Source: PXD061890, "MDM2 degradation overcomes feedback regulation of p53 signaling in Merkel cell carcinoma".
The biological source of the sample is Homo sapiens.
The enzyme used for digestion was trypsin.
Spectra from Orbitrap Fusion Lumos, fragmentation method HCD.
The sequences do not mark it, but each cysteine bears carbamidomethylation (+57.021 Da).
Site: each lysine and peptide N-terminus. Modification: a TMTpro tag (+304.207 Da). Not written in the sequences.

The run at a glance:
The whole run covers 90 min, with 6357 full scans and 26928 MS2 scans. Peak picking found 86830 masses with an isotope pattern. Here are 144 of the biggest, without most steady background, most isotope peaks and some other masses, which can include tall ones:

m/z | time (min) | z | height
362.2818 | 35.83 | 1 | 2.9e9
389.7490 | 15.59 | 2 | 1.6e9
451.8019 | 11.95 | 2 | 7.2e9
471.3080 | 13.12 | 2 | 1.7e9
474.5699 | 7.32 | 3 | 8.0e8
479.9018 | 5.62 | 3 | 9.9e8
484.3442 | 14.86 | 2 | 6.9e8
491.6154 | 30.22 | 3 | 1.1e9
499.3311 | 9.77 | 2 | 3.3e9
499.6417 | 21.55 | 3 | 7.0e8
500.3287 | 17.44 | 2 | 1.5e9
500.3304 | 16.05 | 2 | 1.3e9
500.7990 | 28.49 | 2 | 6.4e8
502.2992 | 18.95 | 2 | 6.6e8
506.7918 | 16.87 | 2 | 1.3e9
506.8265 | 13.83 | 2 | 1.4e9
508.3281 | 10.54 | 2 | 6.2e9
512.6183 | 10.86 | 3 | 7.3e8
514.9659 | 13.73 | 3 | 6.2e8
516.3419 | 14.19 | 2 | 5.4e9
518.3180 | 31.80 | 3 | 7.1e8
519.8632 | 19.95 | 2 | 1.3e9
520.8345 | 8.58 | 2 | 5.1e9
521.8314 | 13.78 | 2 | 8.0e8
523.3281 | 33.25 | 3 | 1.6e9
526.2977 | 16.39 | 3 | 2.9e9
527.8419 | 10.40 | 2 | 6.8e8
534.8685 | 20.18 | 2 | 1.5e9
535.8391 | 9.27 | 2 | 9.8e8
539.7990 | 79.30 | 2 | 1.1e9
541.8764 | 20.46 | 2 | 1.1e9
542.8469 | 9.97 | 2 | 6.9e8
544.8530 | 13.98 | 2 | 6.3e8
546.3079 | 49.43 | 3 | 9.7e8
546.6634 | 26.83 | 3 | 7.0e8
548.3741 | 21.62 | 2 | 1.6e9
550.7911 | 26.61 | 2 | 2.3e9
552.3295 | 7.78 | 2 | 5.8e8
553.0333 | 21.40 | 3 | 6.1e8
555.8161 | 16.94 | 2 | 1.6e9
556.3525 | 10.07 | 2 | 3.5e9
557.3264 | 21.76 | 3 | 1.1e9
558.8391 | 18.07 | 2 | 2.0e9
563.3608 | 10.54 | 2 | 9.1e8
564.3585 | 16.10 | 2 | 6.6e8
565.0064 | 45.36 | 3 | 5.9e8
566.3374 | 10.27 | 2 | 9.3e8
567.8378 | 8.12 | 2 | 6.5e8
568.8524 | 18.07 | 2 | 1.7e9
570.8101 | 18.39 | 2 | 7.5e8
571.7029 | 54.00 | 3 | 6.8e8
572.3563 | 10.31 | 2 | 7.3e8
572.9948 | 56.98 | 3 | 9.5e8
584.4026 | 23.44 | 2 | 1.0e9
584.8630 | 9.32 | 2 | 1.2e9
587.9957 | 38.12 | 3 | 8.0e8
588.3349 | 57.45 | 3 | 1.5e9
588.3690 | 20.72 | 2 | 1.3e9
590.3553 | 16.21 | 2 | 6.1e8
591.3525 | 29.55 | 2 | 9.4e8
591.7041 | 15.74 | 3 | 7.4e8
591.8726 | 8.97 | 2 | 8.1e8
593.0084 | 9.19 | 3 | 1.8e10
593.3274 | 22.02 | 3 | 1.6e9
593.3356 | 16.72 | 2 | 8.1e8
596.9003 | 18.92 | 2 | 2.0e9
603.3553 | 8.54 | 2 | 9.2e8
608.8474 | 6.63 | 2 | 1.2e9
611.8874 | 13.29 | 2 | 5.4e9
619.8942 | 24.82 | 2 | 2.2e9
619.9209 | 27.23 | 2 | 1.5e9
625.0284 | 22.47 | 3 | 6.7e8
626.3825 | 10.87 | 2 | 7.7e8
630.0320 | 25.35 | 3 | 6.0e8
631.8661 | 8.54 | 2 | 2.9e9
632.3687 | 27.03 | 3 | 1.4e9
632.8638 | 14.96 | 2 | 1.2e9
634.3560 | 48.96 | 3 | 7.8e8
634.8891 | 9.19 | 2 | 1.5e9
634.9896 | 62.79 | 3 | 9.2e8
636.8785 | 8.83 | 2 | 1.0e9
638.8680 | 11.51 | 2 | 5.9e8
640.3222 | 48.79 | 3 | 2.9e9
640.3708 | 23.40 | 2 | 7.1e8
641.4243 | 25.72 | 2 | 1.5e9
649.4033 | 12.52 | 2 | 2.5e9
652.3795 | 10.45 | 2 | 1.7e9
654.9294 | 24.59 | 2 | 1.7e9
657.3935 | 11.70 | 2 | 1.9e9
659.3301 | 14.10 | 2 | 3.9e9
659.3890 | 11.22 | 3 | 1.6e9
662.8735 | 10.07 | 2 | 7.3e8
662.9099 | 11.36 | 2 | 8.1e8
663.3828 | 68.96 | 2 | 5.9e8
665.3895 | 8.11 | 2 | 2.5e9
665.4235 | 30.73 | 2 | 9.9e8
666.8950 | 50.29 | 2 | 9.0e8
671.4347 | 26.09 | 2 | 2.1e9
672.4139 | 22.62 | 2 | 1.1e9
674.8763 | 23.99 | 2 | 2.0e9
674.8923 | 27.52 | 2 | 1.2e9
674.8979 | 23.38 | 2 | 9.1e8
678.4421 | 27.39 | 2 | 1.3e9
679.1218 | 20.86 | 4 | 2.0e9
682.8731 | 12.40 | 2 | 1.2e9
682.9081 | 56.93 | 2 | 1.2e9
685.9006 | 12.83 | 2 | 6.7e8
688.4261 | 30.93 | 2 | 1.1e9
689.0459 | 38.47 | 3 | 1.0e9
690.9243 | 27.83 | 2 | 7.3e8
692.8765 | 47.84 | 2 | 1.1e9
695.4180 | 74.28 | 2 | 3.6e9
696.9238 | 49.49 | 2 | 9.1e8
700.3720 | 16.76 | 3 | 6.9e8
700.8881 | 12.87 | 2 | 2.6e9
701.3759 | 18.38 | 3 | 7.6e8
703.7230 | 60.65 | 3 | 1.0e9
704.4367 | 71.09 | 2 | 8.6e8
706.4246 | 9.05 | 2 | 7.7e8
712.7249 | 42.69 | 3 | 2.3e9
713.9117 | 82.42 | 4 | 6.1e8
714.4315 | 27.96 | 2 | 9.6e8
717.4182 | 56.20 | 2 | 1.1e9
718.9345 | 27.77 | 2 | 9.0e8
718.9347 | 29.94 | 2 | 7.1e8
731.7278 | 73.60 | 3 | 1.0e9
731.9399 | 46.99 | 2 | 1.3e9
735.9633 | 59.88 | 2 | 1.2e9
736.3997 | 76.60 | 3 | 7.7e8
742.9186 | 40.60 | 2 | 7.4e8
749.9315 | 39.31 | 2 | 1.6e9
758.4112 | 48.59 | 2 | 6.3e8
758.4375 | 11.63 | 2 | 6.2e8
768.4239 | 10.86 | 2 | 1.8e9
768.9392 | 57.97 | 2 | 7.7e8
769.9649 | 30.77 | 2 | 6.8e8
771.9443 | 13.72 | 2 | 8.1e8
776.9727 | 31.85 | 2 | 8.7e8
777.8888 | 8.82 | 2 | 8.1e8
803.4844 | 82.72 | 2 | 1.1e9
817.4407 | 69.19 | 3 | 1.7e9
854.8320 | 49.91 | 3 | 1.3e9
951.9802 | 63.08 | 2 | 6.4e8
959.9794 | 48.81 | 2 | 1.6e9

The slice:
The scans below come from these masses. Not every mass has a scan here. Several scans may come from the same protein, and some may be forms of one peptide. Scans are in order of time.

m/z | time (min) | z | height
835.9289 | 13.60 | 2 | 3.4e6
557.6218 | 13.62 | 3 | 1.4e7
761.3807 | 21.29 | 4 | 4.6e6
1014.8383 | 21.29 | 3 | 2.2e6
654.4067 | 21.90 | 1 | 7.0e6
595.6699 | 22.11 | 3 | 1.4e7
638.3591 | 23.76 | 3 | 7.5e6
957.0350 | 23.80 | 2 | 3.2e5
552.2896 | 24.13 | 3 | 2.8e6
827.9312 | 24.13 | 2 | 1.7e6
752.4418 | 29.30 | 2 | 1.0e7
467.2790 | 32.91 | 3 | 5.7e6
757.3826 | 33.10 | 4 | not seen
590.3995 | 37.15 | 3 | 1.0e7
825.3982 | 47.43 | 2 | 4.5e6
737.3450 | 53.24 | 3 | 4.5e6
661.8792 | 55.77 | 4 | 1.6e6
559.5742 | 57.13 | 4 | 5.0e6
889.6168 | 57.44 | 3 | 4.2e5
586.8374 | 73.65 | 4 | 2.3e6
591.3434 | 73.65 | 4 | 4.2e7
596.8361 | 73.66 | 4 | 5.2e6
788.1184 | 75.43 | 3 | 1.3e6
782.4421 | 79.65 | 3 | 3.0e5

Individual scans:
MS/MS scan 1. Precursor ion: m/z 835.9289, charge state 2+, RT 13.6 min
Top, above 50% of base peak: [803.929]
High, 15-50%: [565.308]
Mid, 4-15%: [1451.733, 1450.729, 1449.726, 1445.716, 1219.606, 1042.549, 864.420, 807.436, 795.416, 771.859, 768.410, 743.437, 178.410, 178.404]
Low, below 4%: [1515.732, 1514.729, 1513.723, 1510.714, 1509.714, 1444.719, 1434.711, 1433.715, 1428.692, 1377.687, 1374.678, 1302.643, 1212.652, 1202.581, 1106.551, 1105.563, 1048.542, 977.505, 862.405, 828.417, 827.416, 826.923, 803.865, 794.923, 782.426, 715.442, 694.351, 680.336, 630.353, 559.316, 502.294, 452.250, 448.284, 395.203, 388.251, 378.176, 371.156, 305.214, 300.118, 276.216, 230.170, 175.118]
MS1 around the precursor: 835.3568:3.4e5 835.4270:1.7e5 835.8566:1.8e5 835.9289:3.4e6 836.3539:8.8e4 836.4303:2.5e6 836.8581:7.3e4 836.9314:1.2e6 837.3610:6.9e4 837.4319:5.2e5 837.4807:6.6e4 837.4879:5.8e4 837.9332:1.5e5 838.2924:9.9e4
Candidate: M[Oxidation]NGALPSDAVGYR (0.99)
From: Sodium-coupled neutral amino acid transporter 5 (SLC38A5, Q8WUX1)
Assignments: 803.93: prec-CH4SO++; 565.31: y(5)+; 864.42: y(8)+; 743.44: b(5)-CH4SO+; 1219.61: y(12)+; 807.44: b(5)+; 1042.55: b(8)-CH4SO+; 1105.56: y(11)+; 175.12: y(1)+; 630.35: b(4)-CH4SO+; 694.35: b(4)+; 977.51: y(9)+; 1106.55: b(8)+; 371.16: PSDA internal; 452.25: b(1)+; 1048.54: y(10)+; 378.18: y(3)-NH3+; 502.29: b(2)-CH4SO+; 827.42: prec-NH3++; 395.20: y(3)+; 680.34: y(6)+; 826.92: prec-H2O++; 300.12: PSD internal; 305.21: tag ion; 1212.65: b(10)-CH4SO+; 1202.58: y(12)-NH3+; 559.32: b(3)-CH4SO+

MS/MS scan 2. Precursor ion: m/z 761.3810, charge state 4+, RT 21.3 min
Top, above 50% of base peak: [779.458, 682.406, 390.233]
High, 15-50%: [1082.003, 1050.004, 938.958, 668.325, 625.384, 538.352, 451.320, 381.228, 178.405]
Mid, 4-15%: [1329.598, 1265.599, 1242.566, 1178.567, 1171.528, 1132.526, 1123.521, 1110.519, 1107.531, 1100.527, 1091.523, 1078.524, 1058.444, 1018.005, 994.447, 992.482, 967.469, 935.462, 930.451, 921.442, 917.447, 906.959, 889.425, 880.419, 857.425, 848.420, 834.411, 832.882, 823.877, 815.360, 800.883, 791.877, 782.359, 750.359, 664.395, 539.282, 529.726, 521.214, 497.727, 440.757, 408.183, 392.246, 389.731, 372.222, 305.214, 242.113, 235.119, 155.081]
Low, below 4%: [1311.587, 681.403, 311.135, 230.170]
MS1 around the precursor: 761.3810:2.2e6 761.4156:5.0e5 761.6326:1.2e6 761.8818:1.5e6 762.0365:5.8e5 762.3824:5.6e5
Candidate: SM[Oxidation]EM[Oxidation]QDLASPHTLVGGGDTPGSSK (0.99)
From: Isoform 2 of Protein phosphatase EYA4 (EYA4, O95677-2) (or a close relative)
Assignments: 390.23: y(5)++; 682.41: y(4)+; 779.46: y(5)+; 538.35: y(2)+; 625.38: y(3)+; 451.32: y(1)+; 381.23: y(5)-H2O++; 1082.00: b(18)++; 938.96: b(14)++; 668.33: b(3)+; 832.88: b(12)++; 1058.44: b(6)+; 155.08: PG internal; 889.43: b(13)++; 880.42: b(13)-H2O++; 1265.60: b(9)-CH4SO+; 1329.60: b(9)+; 242.11: PGS internal; 815.36: b(4)+; 994.45: b(6)-CH4SO+; 782.36: b(11)++; 1242.57: b(8)+; 1123.52: b(19)-H2O++; 1132.53: b(19)++; 1178.57: b(8)-CH4SO+; 664.40: y(4)-H2O+; 539.28: b(2)+; 235.12: PH internal; 823.88: b(12)-H2O++; 440.76: y(6)++; 1171.53: b(7)+; 930.45: b(14)-NH3++; 305.21: tag ion; 1107.53: b(7)-CH4SO+; 392.25: b(1)+; 967.47: b(15)++; 1311.59: b(9)-H2O+

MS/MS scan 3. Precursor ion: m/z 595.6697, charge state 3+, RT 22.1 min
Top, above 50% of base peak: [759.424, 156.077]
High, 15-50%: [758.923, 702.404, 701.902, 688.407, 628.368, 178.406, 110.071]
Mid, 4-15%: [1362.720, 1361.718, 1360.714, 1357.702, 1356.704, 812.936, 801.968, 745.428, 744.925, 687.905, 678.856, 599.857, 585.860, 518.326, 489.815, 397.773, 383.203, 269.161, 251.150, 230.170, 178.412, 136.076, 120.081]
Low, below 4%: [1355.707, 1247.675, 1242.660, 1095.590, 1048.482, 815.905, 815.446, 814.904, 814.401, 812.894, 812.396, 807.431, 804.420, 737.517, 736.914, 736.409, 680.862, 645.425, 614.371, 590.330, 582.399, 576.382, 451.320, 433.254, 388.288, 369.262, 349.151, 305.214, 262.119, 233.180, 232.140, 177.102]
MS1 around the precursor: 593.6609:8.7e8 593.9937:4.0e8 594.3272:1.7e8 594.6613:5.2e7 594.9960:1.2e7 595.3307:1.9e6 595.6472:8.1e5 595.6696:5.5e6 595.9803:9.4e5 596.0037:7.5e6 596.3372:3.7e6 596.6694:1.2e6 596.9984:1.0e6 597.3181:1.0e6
Candidate: KGPSGYGFNLH (0.99)
From: Na(+)/H(+) exchange regulatory cofactor NHE-RF1 (NHERF1, O14745)
Assignments: 156.08: y(1)+; 759.42: b(9)++ iso1; 110.07: immonium H; 628.37: b(7)++; 758.92: b(9)++; 702.40: b(8)++ iso1; 701.90: b(8)++; 269.16: y(2)+; 518.33: b(5)++; 120.08: immonium F; 599.86: b(6)++; 136.08: immonium Y; 489.82: b(4)++; 251.15: y(2)-H2O+; 397.77: b(2)++; 383.20: y(3)+; 305.21: tag ion; 369.26: b(1)++; 1048.48: y(10)+; 737.52: b(1)+; 262.12: FN internal

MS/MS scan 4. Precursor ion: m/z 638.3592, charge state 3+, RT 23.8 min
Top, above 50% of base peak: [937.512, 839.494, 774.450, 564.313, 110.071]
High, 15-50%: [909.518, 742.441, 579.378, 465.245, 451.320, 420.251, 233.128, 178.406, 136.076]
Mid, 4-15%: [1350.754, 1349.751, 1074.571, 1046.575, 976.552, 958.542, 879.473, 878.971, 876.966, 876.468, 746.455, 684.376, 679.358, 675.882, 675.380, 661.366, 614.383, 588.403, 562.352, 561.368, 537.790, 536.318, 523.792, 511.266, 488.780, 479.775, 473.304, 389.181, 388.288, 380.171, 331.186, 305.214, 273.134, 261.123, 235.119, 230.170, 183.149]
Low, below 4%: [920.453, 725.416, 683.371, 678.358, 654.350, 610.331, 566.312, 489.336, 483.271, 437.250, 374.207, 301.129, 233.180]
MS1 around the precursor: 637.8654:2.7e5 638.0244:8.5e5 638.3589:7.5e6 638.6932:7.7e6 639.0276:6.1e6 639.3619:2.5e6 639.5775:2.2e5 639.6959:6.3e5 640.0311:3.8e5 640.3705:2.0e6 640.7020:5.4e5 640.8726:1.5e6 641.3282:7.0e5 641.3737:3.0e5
Candidate: CVPLYHPYQK (0.99)
From: General transcription factor 3C polypeptide 4 (GTF3C4, Q9UKN8)
Assignments: 839.49: y(4)+; 564.31: b(2)+; 110.07: immonium H; 774.45: b(4)+; 937.51: b(5)+; 579.38: y(2)+; 451.32: y(1)+; 465.25: b(1)+; 136.08: immonium Y; 742.44: y(3)+; 233.13: PY-CO internal; 909.52: a(5)+; 420.25: y(4)++; 746.46: a(4)+; 562.35: y(2)-NH3+; 536.32: a(2)+; 1074.57: b(6)+; 261.12: PY internal; 537.79: b(6)++; 273.13: YH-CO internal; 235.12: HP internal; 389.18: PYQ internal; 675.88: y(8)++ iso1; 305.21: tag ion; 1046.58: a(6)+; 1350.75: y(8)+ iso1; 1349.75: y(8)+; 675.38: y(8)++; 511.27: PLYH internal; 661.37: b(3)+; 976.55: y(5)+; 561.37: y(2)-H2O+; 488.78: y(5)++; 301.13: YH internal; 374.21: PLY internal; 725.42: y(3)-NH3+; 437.25: a(1)+

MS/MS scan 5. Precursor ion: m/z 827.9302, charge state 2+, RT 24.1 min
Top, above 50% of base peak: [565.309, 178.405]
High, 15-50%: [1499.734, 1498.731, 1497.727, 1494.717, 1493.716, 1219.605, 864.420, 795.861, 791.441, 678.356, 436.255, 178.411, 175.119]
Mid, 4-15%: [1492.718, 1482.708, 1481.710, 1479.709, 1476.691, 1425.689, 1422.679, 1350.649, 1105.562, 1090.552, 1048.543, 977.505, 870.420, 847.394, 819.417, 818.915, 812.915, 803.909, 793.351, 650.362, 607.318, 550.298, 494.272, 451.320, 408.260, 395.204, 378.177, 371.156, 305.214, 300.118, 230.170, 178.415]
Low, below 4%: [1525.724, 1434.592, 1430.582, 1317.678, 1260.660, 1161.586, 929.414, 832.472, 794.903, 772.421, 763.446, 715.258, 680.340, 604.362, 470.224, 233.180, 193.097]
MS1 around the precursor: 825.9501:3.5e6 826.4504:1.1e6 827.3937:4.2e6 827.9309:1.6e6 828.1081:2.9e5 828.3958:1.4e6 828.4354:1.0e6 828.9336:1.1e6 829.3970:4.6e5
Compared with scan 1, the neutral mass is about 16.00 Da lighter. Recurring here: that scan's y(3)+, y(5)+, y(6)+, y(8)+, y(9)+, y(10)+, y(11)+ and y(12)+. Moved by the same mass: scan 1's b(1)+ to 436.26, b(4)+ to 678.36, b(5)+ to 791.44, b(8)+ to 1090.55.
Candidate: MNGALPSDAVGYR (0.99)
From: Sodium-coupled neutral amino acid transporter 5 (SLC38A5, Q8WUX1)
Assignments: 565.31: y(5)+; 791.44: b(5)+; 864.42: y(8)+; 678.36: b(4)+; 1219.61: y(12)+; 436.26: b(1)+; 175.12: y(1)+; 1090.55: b(8)+; 1105.56: y(11)+; 819.42: prec-NH3++; 977.51: y(9)+; 305.21: tag ion; 550.30: b(2)+; 371.16: PSDA internal; 847.39: y(8)-NH3+; 408.26: a(1)+; 300.12: PSD internal; 607.32: b(3)+; 1048.54: y(10)+; 378.18: y(3)-NH3+; 650.36: a(4)+; 395.20: y(3)+; 494.27: y(4)+; 470.22: PSDAV internal; 763.45: a(5)+; 1260.66: b(10)+; 1161.59: b(9)+; 1317.68: b(11)+; 680.34: y(6)+

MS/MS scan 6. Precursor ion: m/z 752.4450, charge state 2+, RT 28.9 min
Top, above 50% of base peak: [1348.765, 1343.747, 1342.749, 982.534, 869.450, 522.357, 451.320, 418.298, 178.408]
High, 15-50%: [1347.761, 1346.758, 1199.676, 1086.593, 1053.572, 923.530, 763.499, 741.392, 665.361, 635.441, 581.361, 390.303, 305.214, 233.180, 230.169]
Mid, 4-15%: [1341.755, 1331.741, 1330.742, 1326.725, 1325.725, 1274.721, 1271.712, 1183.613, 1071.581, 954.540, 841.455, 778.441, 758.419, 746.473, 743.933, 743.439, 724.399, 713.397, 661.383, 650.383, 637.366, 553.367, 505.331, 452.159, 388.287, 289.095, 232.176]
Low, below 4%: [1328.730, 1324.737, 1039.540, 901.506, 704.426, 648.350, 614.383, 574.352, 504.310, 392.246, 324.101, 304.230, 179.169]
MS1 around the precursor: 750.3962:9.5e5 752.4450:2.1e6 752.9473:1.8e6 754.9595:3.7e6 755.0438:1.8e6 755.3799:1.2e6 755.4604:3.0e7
Candidate: LYCQIAK (0.99)
From: Tumor protein p73 (TP73, O15350) (or a close relative)
Assignments: 418.30: b(1)+; 451.32: y(1)+; 522.36: y(2)+; 869.45: b(4)+; 982.53: b(5)+; 1086.59: y(6)+; 1053.57: b(6)+; 305.21: tag ion; 581.36: b(2)+; 635.44: y(3)+; 923.53: y(5)+; 390.30: a(1)+; 741.39: b(3)+; 763.50: y(4)+; 841.46: a(4)+; 954.54: a(5)+; 713.40: a(3)+; 452.16: YCQ internal; 746.47: y(4)-NH3+; 553.37: a(2)+; 505.33: y(2)-NH3+; 743.93: prec-NH3++; 289.10: CQ internal; 743.44: prec-H2O++; 324.10: YC internal

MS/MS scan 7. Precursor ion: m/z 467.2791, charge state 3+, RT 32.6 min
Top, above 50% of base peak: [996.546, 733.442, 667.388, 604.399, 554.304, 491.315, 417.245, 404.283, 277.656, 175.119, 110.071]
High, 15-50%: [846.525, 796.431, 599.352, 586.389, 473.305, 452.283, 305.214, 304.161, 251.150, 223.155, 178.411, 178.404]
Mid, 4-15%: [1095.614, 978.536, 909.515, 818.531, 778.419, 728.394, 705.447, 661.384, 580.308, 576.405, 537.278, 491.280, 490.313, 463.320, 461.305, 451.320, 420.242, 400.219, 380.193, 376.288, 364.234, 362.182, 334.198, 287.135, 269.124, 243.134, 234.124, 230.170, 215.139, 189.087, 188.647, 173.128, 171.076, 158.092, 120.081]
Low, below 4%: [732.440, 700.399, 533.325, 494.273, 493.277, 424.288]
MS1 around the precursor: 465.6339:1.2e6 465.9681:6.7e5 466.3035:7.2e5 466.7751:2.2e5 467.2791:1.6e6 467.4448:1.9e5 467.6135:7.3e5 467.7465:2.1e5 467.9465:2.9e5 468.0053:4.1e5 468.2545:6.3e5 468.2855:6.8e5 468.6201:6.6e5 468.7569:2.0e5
Candidate: VSLELHIER (0.99)
From: Nuclear pore complex protein Nup85 (NUP85, Q9BW27)
Assignments: 417.25: y(3)+; 554.30: y(4)+; 491.32: b(2)+; 733.44: b(4)+; 277.66: y(4)++; 110.07: immonium H; 175.12: y(1)+; 996.55: y(8)+; 404.28: b(1)+; 604.40: b(3)+; 667.39: y(5)+; 251.15: LH internal; 304.16: y(2)+; 796.43: y(6)+; 473.31: b(2)-H2O+; 223.16: LH-CO internal; 846.53: b(5)+; 305.21: tag ion; 586.39: b(3)-H2O+; 705.45: a(4)+; 576.41: a(3)+; 909.52: y(7)+; 376.29: a(1)+; 362.18: ELH-H2O internal; 778.42: y(6)-H2O+; 537.28: y(4)-NH3+; 380.19: ELH internal; 334.20: y(5)++; 215.14: LE-CO internal; 400.22: y(3)-NH3+; 978.54: y(8)-H2O+; 158.09: y(1)-NH3+; 287.14: y(2)-NH3+; 243.13: LE internal; 364.23: LHI internal; 463.32: a(2)+; 818.53: a(5)+; 493.28: LELH internal

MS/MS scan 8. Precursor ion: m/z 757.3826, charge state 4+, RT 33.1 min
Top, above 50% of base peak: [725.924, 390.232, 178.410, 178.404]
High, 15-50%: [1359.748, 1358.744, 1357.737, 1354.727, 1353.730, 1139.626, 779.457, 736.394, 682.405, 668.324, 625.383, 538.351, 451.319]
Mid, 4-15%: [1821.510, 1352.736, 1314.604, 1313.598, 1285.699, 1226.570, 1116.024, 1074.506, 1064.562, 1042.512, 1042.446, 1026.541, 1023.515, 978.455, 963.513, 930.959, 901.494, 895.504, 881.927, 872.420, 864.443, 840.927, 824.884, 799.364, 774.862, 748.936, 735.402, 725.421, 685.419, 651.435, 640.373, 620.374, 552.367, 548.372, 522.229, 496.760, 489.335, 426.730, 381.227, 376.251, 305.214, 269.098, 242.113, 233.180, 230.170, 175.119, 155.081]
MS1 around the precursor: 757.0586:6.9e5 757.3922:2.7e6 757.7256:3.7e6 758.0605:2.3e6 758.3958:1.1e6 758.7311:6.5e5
Relative to scan 2, the neutral mass is about 15.99 Da lighter. Recurring here: that scan's b(3)+, y(1)+, y(2)+, y(3)+, y(4)+, y(5)+ and y(5)++. Moved by the same mass, divided by the ion's charge: that scan's b(4)+ to 799.36, b(6)+ to 1042.45, b(8)+ to 1226.57, b(9)+ to 1313.60, b(12)++ to 824.88.
Candidate: SM[Oxidation]EMQDLASPHTLVGGGDTPGSSK (0.98)
From: Isoform 2 of Protein phosphatase EYA4 (EYA4, O95677-2) (or a close relative)
Assignments: 390.23: y(5)++; 451.32: y(1)+; 682.41: y(4)+; 538.35: y(2)+; 779.46: y(5)+; 625.38: y(3)+; 668.32: b(3)+; 381.23: y(5)-H2O++; 305.21: tag ion; 799.36: b(4)+; 824.88: b(12)++; 1042.45: b(6)+; 242.11: PGS internal; 1314.60: b(9)+ iso1; 1226.57: b(8)+; 1116.02: b(19)-NH3++; 930.96: b(14)++; 978.46: b(6)-CH4SO+; 872.42: b(13)-H2O++; 1313.60: b(9)+

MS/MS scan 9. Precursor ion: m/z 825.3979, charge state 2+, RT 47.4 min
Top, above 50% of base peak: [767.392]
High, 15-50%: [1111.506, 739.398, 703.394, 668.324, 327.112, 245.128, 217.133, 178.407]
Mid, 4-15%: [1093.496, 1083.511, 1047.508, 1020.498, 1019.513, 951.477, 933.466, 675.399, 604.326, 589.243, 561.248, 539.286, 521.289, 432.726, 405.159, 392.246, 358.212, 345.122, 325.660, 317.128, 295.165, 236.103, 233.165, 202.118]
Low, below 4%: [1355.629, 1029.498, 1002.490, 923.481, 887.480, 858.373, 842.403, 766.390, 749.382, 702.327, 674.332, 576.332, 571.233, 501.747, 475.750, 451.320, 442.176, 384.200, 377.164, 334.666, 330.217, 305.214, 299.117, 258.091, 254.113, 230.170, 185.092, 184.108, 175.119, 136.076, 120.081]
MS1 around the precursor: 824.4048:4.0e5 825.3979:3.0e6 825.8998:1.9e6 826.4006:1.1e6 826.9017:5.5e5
Candidate: SEM[Oxidation]VPSCPFIY (0.99)
From: Nuclear pore complex protein Nup85 (NUP85, Q9BW27)
Assignments: 767.39: b(4)+; 217.13: PF-CO internal; 668.32: b(3)+; 1111.51: b(7)+; 245.13: PF internal; 703.39: b(4)-CH4SO+; 739.40: a(4)+; 327.11: PSC-H2O internal; 951.48: b(6)+; 1083.51: a(7)+; 604.33: b(3)-CH4SO+; 345.12: PSC internal; 521.29: b(2)+; 1093.50: b(7)-H2O+; 405.16: CPF internal; 295.17: y(2)+; 358.21: PFI internal; 589.24: PSCPF internal; 933.47: b(6)-H2O+; 1047.51: b(7)-CH4SO+; 392.25: b(1)+; 539.29: y(4)+; 120.08: immonium F; 887.48: b(6)-CH4SO+; 749.38: b(4)-H2O+; 305.21: tag ion; 1355.63: b(9)+; 185.09: PS internal; 136.08: immonium Y; 923.48: a(6)+; 442.18: PSCP internal; 702.33: PSCPFI internal; 258.09: CP internal

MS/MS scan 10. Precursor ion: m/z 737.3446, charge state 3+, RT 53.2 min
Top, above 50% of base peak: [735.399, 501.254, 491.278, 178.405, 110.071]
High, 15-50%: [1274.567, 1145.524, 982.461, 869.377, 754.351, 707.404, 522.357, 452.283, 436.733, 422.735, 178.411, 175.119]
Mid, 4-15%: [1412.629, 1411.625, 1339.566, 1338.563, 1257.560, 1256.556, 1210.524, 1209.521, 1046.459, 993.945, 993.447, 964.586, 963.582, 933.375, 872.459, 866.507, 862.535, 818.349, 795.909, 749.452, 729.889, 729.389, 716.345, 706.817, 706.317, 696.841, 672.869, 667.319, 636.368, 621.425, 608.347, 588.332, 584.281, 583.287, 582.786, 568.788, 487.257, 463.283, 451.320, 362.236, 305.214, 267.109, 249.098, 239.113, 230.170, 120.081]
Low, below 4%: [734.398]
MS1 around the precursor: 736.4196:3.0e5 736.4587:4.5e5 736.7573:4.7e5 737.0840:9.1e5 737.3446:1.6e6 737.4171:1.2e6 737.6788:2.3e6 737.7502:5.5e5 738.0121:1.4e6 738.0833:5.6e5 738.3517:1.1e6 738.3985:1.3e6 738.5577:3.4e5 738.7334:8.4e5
Candidate: GEPFHEYLDSM[Oxidation]FFDR (0.99)
From: G protein-coupled receptor kinase 5 (GRK5, P34947)
Assignments: 735.40: b(4)+; 110.07: immonium H; 491.28: b(2)+; 501.25: b(6)++; 436.73: b(5)++; 1145.52: y(9)-CH4SO+; 707.40: a(4)+; 754.35: y(6)-CH4SO+; 1274.57: y(10)-CH4SO+; 175.12: y(1)+; 869.38: y(7)-CH4SO+; 982.46: y(8)-CH4SO+; 267.11: HE internal; 583.29: b(7)++ iso1; 588.33: b(3)+; 582.79: b(7)++; 1210.52: y(9)+ iso1; 933.38: y(7)+; 1209.52: y(9)+; 1046.46: y(8)+; 818.35: y(6)+; 120.08: immonium F; 1339.57: y(10)+ iso1; 1338.56: y(10)+; 239.11: HE-CO internal; 362.24: b(1)+; 249.10: HE-H2O internal; 696.84: b(9)++; 305.21: tag ion; 584.28: y(4)+; 667.32: y(5)-CH4SO+; 1412.63: y(11)-CH4SO+ iso1; 1411.63: y(11)-CH4SO+; 463.28: a(2)+; 872.46: b(5)+

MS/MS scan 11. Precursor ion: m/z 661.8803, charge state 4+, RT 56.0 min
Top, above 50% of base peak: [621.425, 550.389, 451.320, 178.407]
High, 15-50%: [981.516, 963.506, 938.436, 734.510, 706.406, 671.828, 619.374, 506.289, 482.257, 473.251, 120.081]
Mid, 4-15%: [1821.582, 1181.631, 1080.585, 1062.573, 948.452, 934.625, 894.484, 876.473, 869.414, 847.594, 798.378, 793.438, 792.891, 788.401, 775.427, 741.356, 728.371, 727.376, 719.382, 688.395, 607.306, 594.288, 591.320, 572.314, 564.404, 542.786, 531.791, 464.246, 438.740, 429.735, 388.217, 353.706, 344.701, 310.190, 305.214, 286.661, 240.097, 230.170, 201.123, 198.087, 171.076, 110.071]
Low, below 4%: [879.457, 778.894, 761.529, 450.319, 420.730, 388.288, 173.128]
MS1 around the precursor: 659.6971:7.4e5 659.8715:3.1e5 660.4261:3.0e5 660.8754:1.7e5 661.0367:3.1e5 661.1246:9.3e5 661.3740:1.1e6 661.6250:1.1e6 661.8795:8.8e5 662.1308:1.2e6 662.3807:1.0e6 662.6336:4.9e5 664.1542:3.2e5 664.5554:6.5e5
Candidate: SNLSSTSVTTNGTGVSLLAVK (0.99)
From: Isoform 2 of Protein phosphatase EYA4 (EYA4, O95677-2)
Assignments: 451.32: y(1)+; 550.39: y(2)+; 621.43: y(3)+; 506.29: b(2)+; 619.37: b(3)+; 706.41: b(4)+; 734.51: y(4)+; 963.51: b(7)-H2O+; 981.52: b(7)+; 1080.59: b(8)+; 793.44: b(5)+; 934.63: y(6)+; 775.43: b(5)-H2O+; 894.48: b(6)+; 1062.57: b(8)-H2O+; 688.40: b(4)-H2O+; 305.21: tag ion; 1181.63: b(9)+; 876.47: b(6)-H2O+; 847.59: y(5)+; 201.12: LS internal; 173.13: LS-CO internal

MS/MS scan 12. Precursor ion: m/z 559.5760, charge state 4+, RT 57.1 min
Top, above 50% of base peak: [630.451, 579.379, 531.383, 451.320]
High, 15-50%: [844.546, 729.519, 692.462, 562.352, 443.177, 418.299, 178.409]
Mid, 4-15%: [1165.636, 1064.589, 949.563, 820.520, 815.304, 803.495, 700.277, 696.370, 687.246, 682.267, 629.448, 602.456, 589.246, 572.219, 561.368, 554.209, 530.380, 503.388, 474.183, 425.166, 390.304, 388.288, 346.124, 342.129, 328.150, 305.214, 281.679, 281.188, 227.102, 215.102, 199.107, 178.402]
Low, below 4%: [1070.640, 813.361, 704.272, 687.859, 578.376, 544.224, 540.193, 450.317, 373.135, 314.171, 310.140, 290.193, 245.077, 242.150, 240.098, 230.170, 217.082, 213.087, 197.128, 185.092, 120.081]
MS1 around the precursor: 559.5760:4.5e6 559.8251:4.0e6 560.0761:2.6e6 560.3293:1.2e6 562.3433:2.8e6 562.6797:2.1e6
Candidate: LLVVDPETDEQLQK (0.99)
From: Na(+)/H(+) exchange regulatory cofactor NHE-RF1 (NHERF1, O14745)
Assignments: 630.45: b(3)+; 531.38: b(2)+; 451.32: y(1)+; 579.38: y(2)+; 844.55: b(5)+; 418.30: b(1)+; 562.35: y(2)-NH3+; 692.46: y(3)+; 443.18: DPET internal; 729.52: b(4)+; 700.28: PETDEQ internal; 227.10: PE internal; 572.22: PETDE internal; 199.11: PE-CO internal; 305.21: tag ion; 328.15: PET internal; 281.68: y(2)-NH3++; 215.10: VD internal; 342.13: DPE internal; 390.30: a(1)+; 696.37: y(9)++; 820.52: y(4)+; 602.46: a(3)+; 561.37: y(2)-H2O+; 1165.64: y(7)+; 346.12: ETD internal; 949.56: y(5)+; 474.18: TDEQ internal; 1064.59: y(6)+; 803.50: y(4)-NH3+; 503.39: a(2)+; 213.09: DP internal; 245.08: DE internal; 185.09: DP-CO internal; 314.17: VVD internal; 310.14: PET-H2O internal; 217.08: TD internal; 373.14: DEQ internal; 1070.64: b(7)+; 242.15: QL internal; 290.19: y(2)++; 687.86: y(9)-NH3++

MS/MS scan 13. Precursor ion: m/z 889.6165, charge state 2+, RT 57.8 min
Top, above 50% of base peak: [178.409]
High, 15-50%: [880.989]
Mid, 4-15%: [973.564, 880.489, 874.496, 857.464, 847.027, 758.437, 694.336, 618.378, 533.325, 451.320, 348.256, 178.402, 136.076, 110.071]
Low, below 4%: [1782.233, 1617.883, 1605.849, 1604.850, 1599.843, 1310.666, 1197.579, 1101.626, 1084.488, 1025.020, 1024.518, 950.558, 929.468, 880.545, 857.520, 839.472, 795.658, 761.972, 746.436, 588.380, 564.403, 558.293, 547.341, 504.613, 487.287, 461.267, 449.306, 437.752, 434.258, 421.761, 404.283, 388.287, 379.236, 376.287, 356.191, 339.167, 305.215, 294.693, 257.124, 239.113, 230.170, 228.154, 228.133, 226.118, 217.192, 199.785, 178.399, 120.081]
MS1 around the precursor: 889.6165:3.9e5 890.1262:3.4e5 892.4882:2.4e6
Candidate: unassigned

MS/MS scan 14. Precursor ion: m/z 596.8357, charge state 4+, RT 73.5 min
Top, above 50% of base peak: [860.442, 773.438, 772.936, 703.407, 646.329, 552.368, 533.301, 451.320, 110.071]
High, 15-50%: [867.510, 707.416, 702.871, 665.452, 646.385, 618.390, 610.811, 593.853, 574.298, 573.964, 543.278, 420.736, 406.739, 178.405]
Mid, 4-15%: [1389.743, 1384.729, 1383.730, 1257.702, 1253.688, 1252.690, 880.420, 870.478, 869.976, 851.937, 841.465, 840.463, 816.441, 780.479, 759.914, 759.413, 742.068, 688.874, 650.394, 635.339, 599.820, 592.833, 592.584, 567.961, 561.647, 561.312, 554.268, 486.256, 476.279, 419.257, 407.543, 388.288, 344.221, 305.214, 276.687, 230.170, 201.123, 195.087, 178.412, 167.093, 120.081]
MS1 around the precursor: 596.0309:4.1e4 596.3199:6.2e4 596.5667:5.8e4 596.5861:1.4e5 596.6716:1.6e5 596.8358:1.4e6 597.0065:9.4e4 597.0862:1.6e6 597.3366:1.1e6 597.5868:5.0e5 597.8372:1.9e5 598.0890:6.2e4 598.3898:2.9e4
Candidate: no confident match

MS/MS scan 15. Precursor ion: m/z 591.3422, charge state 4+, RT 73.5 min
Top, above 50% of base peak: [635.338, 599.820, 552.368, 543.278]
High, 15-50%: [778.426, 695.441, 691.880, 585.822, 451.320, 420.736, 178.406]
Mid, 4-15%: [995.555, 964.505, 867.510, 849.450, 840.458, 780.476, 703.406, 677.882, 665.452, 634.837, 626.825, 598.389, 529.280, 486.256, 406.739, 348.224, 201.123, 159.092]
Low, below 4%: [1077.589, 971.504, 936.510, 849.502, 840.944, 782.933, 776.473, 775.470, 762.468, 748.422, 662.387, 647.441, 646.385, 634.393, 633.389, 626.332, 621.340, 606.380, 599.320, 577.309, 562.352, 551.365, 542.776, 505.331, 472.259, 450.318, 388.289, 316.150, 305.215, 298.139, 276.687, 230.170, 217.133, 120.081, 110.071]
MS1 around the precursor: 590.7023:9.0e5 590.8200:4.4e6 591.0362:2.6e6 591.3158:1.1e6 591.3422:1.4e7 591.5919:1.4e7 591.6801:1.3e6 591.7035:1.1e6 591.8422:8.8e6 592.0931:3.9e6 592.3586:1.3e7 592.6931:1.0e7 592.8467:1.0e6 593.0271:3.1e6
Candidate: NGGLGHMNIALLSDLTK (0.99)
From: Thioredoxin-dependent peroxide reductase, mitochondrial (PRDX3, P30048)
Assignments: 635.34: b(10)++; 543.28: b(8)++; 599.82: b(9)++; 552.37: y(2)+; 451.32: y(1)+; 691.88: b(11)++; 420.74: b(6)++; 486.26: b(7)++; 703.41: b(5)+; 665.45: y(3)+; 849.45: b(14)++; 626.83: b(10)-NH3++; 840.46: b(6)+; 867.51: y(5)+; 780.48: y(4)+; 201.12: LS internal; 646.39: b(4)+; 110.07: immonium H; 276.69: y(2)++; 849.50: y(5)-H2O+; 305.22: tag ion; 748.42: b(12)++; 647.44: y(3)-H2O+; 971.50: b(7)+; 298.14: LSD-H2O internal; 626.33: b(10)-H2O++; 840.94: b(14)-NH3++; 316.15: LSD internal; 762.47: y(4)-H2O+; 782.93: b(13)-H2O++

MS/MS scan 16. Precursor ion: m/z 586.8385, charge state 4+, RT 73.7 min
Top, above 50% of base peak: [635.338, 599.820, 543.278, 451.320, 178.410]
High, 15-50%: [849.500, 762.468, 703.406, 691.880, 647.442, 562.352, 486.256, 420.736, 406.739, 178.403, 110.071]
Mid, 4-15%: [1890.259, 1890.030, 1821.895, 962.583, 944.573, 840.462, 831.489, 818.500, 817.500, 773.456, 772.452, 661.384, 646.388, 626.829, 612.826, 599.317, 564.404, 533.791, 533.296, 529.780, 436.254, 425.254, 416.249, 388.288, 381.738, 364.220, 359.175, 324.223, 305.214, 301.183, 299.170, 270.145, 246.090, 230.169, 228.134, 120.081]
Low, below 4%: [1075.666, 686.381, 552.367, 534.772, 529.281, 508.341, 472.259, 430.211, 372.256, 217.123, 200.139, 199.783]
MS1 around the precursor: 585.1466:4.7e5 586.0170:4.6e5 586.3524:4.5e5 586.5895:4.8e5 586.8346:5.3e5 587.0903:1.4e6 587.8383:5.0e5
Relative to scan 15, this peptide measures about 18.01 Da lighter. Shared peaks include scan 15's b(6)+, b(6)++, b(7)++, b(8)++, b(9)++, b(10)++, b(11)++ and y(1)+. Moved by the same mass: scan 15's y(3)+ to 647.44, y(4)+ to 762.47, y(5)+ to 849.50.
Candidate: NGGLGHMNIALLSDLT[Dehydrated]K (0.60) / NGGLGHMNIALLSD[Dehydrated]LTK (0.05) / none of these (0.35)
From: Thioredoxin-dependent peroxide reductase, mitochondrial (PRDX3, P30048), if the peptide is right
Assignments (best match): 635.34: b(10)++; 543.28: b(8)++; 599.82: b(9)++; 451.32: y(1)+; 849.50: y(5)+; 420.74: b(6)++; 703.41: b(5)+; 647.44: y(3)+; 691.88: b(11)++; 486.26: b(7)++; 762.47: y(4)+; 110.07: immonium H; 626.83: b(10)-NH3++; 533.30: b(3)+; 646.39: b(4)+; 305.21: tag ion; 962.58: y(6)+; 324.22: y(3)++; 831.49: y(5)-H2O+; 425.25: y(5)++; 381.74: y(4)++; 840.46: b(6)+; 246.09: MN internal; 228.13: NI internal; 944.57: y(6)-H2O+; 416.25: y(5)-H2O++; 299.17: NIA internal; 359.18: MNI internal; 430.21: MNIA internal; 686.38: b(5)-NH3+; 200.14: NI-CO internal; 1075.67: y(7)+

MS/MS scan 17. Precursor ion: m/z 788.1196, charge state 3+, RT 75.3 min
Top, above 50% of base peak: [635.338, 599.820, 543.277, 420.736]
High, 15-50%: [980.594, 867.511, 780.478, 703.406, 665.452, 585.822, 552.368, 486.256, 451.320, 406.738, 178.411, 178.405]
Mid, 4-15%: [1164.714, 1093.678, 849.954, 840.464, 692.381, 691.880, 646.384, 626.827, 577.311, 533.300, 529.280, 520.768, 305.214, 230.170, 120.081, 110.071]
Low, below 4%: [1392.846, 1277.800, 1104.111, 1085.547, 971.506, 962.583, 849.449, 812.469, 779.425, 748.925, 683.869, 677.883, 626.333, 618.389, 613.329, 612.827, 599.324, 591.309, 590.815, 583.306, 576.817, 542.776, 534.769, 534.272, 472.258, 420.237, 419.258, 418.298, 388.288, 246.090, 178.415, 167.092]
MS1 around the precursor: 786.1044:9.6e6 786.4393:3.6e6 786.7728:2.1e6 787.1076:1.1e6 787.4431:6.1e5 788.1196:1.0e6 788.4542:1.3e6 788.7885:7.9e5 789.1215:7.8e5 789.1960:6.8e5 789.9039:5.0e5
Same neutral mass as scan 15, at another charge, but 2 min later. Recurring here: that scan's b(10)++, b(11)++, b(14)++, y(1)+, y(2)+, y(3)+, y(4)+ and y(5)+.
Candidate: NGGLGHMNIALLSDLTK (0.99)
From: Thioredoxin-dependent peroxide reductase, mitochondrial (PRDX3, P30048)
Assignments: 543.28: b(8)++; 635.34: b(10)++; 420.74: b(6)++; 599.82: b(9)++; 867.51: y(5)+; 703.41: b(5)+; 552.37: y(2)+; 451.32: y(1)+; 486.26: b(7)++; 665.45: y(3)+; 980.59: y(6)+; 780.48: y(4)+; 110.07: immonium H; 1093.68: y(7)+; 692.38: b(11)++ iso1; 691.88: b(11)++; 840.46: b(6)+; 1164.71: y(8)+; 646.38: b(4)+; 626.83: b(10)-NH3++; 305.21: tag ion; 533.30: b(3)+; 626.33: b(10)-H2O++; 534.77: b(8)-NH3++; 812.47: a(6)+; 534.27: b(8)-H2O++; 1277.80: y(9)+; 962.58: y(6)-H2O+; 591.31: b(9)-NH3++; 618.39: a(4)+; 971.51: b(7)+; 1085.55: b(8)+; 590.82: b(9)-H2O++; 419.26: b(1)+; 246.09: MN internal; 849.45: b(14)++

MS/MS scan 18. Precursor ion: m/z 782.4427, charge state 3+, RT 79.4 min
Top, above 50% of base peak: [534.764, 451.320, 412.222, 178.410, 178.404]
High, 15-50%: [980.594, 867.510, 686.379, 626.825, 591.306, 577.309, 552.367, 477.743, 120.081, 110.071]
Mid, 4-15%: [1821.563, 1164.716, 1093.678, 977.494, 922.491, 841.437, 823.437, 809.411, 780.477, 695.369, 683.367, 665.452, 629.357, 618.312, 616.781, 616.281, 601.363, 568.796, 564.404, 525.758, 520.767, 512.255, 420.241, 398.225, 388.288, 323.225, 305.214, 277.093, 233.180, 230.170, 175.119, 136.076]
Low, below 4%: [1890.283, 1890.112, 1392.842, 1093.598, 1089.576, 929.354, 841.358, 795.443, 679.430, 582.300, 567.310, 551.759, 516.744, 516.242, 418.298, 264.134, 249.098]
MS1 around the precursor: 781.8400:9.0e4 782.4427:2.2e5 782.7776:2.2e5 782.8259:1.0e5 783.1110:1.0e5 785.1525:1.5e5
Compared with scan 17, this peptide measures about 17.03 Da lighter. Recurring here: scan 17's y(1)+, y(2)+, y(3)+, y(4)+, y(5)+, y(6)+, y(7)+ and y(8)+. Moved by the same mass, divided by the ion's charge: that scan's b(4)+ to 629.36, b(5)+ to 686.38, b(6)+ to 823.44, b(6)++ to 412.22, b(7)++ to 477.74.
Candidate: N[Ammonia-loss]GGLGHMNIALLSDLTK (0.70) / none of these (0.30)
From: Thioredoxin-dependent peroxide reductase, mitochondrial (PRDX3, P30048), if the peptide is right
Assignments: 534.76: b(8)++; 412.22: b(6)++; 451.32: y(1)+; 626.83: b(10)++; 591.31: b(9)++; 686.38: b(5)+; 867.51: y(5)+; 552.37: y(2)+; 477.74: b(7)++; 980.59: y(6)+; 110.07: immonium H; 665.45: y(3)+; 780.48: y(4)+; 683.37: b(11)++; 305.21: tag ion; 1164.72: y(8)+; 1093.68: y(7)+; 823.44: b(6)+; 629.36: b(4)+; 601.36: a(4)+; 618.31: b(10)-NH3++; 525.76: b(8)-H2O++; 795.44: a(6)+; 582.30: b(9)-H2O++

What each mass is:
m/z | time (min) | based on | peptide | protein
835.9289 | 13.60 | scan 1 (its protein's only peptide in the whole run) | M[Oxidation]NGALPSDAVGYR | SLC38A5 (rests on one peptide)
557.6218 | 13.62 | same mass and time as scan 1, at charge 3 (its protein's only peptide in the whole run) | M[Oxidation]NGALPSDAVGYR | SLC38A5 (rests on one peptide)
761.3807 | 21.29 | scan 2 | SM[Oxidation]EM[Oxidation]QDLASPHTLVGGGDTPGSSK | EYA4 (or a close relative)
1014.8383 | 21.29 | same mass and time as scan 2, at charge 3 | SM[Oxidation]EM[Oxidation]QDLASPHTLVGGGDTPGSSK | EYA4 (or a close relative)
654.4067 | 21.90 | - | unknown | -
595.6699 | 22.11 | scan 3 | KGPSGYGFNLH | NHERF1
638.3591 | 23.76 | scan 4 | CVPLYHPYQK | GTF3C4
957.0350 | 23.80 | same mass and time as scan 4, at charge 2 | CVPLYHPYQK | GTF3C4
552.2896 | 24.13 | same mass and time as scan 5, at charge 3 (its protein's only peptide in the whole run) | MNGALPSDAVGYR | SLC38A5 (rests on one peptide)
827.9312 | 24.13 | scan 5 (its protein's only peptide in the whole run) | MNGALPSDAVGYR | SLC38A5 (rests on one peptide)
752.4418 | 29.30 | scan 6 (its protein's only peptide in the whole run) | LYCQIAK | TP73 (or a close relative) (rests on one peptide)
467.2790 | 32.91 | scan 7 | VSLELHIER | NUP85
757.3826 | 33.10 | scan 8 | SM[Oxidation]EMQDLASPHTLVGGGDTPGSSK | EYA4 (or a close relative)
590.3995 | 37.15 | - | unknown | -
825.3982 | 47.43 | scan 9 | SEM[Oxidation]VPSCPFIY | NUP85
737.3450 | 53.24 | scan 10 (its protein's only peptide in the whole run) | GEPFHEYLDSM[Oxidation]FFDR | GRK5 (rests on one peptide)
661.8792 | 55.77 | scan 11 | SNLSSTSVTTNGTGVSLLAVK | EYA4
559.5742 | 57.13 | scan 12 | LLVVDPETDEQLQK | NHERF1
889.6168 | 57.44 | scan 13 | unknown | -
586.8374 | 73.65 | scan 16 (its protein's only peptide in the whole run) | NGGLGHMNIALLSDLT[Dehydrated]K (uncertain) | PRDX3, if the peptide is right (rests on one peptide)
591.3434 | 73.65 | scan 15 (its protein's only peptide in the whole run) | NGGLGHMNIALLSDLTK | PRDX3 (rests on one peptide)
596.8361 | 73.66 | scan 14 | unknown | -
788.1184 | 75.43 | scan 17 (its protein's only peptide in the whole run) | NGGLGHMNIALLSDLTK | PRDX3 (rests on one peptide)
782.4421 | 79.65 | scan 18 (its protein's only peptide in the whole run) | N[Ammonia-loss]GGLGHMNIALLSDLTK (uncertain) | PRDX3, if the peptide is right (rests on one peptide)

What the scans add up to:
- Scans 2, 8 and 11: 2 peptides of Isoform 2 of Protein phosphatase EYA4 (EYA4, O95677-2). These scans cover residues 29-52 and 56-76 of its 616 residues. 1 of the peptides could also come from a close relative.
- Scans 3 and 12: 2 peptides of Na(+)/H(+) exchange regulatory cofactor NHE-RF1 (NHERF1, O14745). These scans cover residues 88-101 and 159-169 of its 358 residues.
- Scans 7 and 9: 2 peptides of Nuclear pore complex protein Nup85 (NUP85, Q9BW27). These scans cover residues 45-55 and 433-441 of its 656 residues.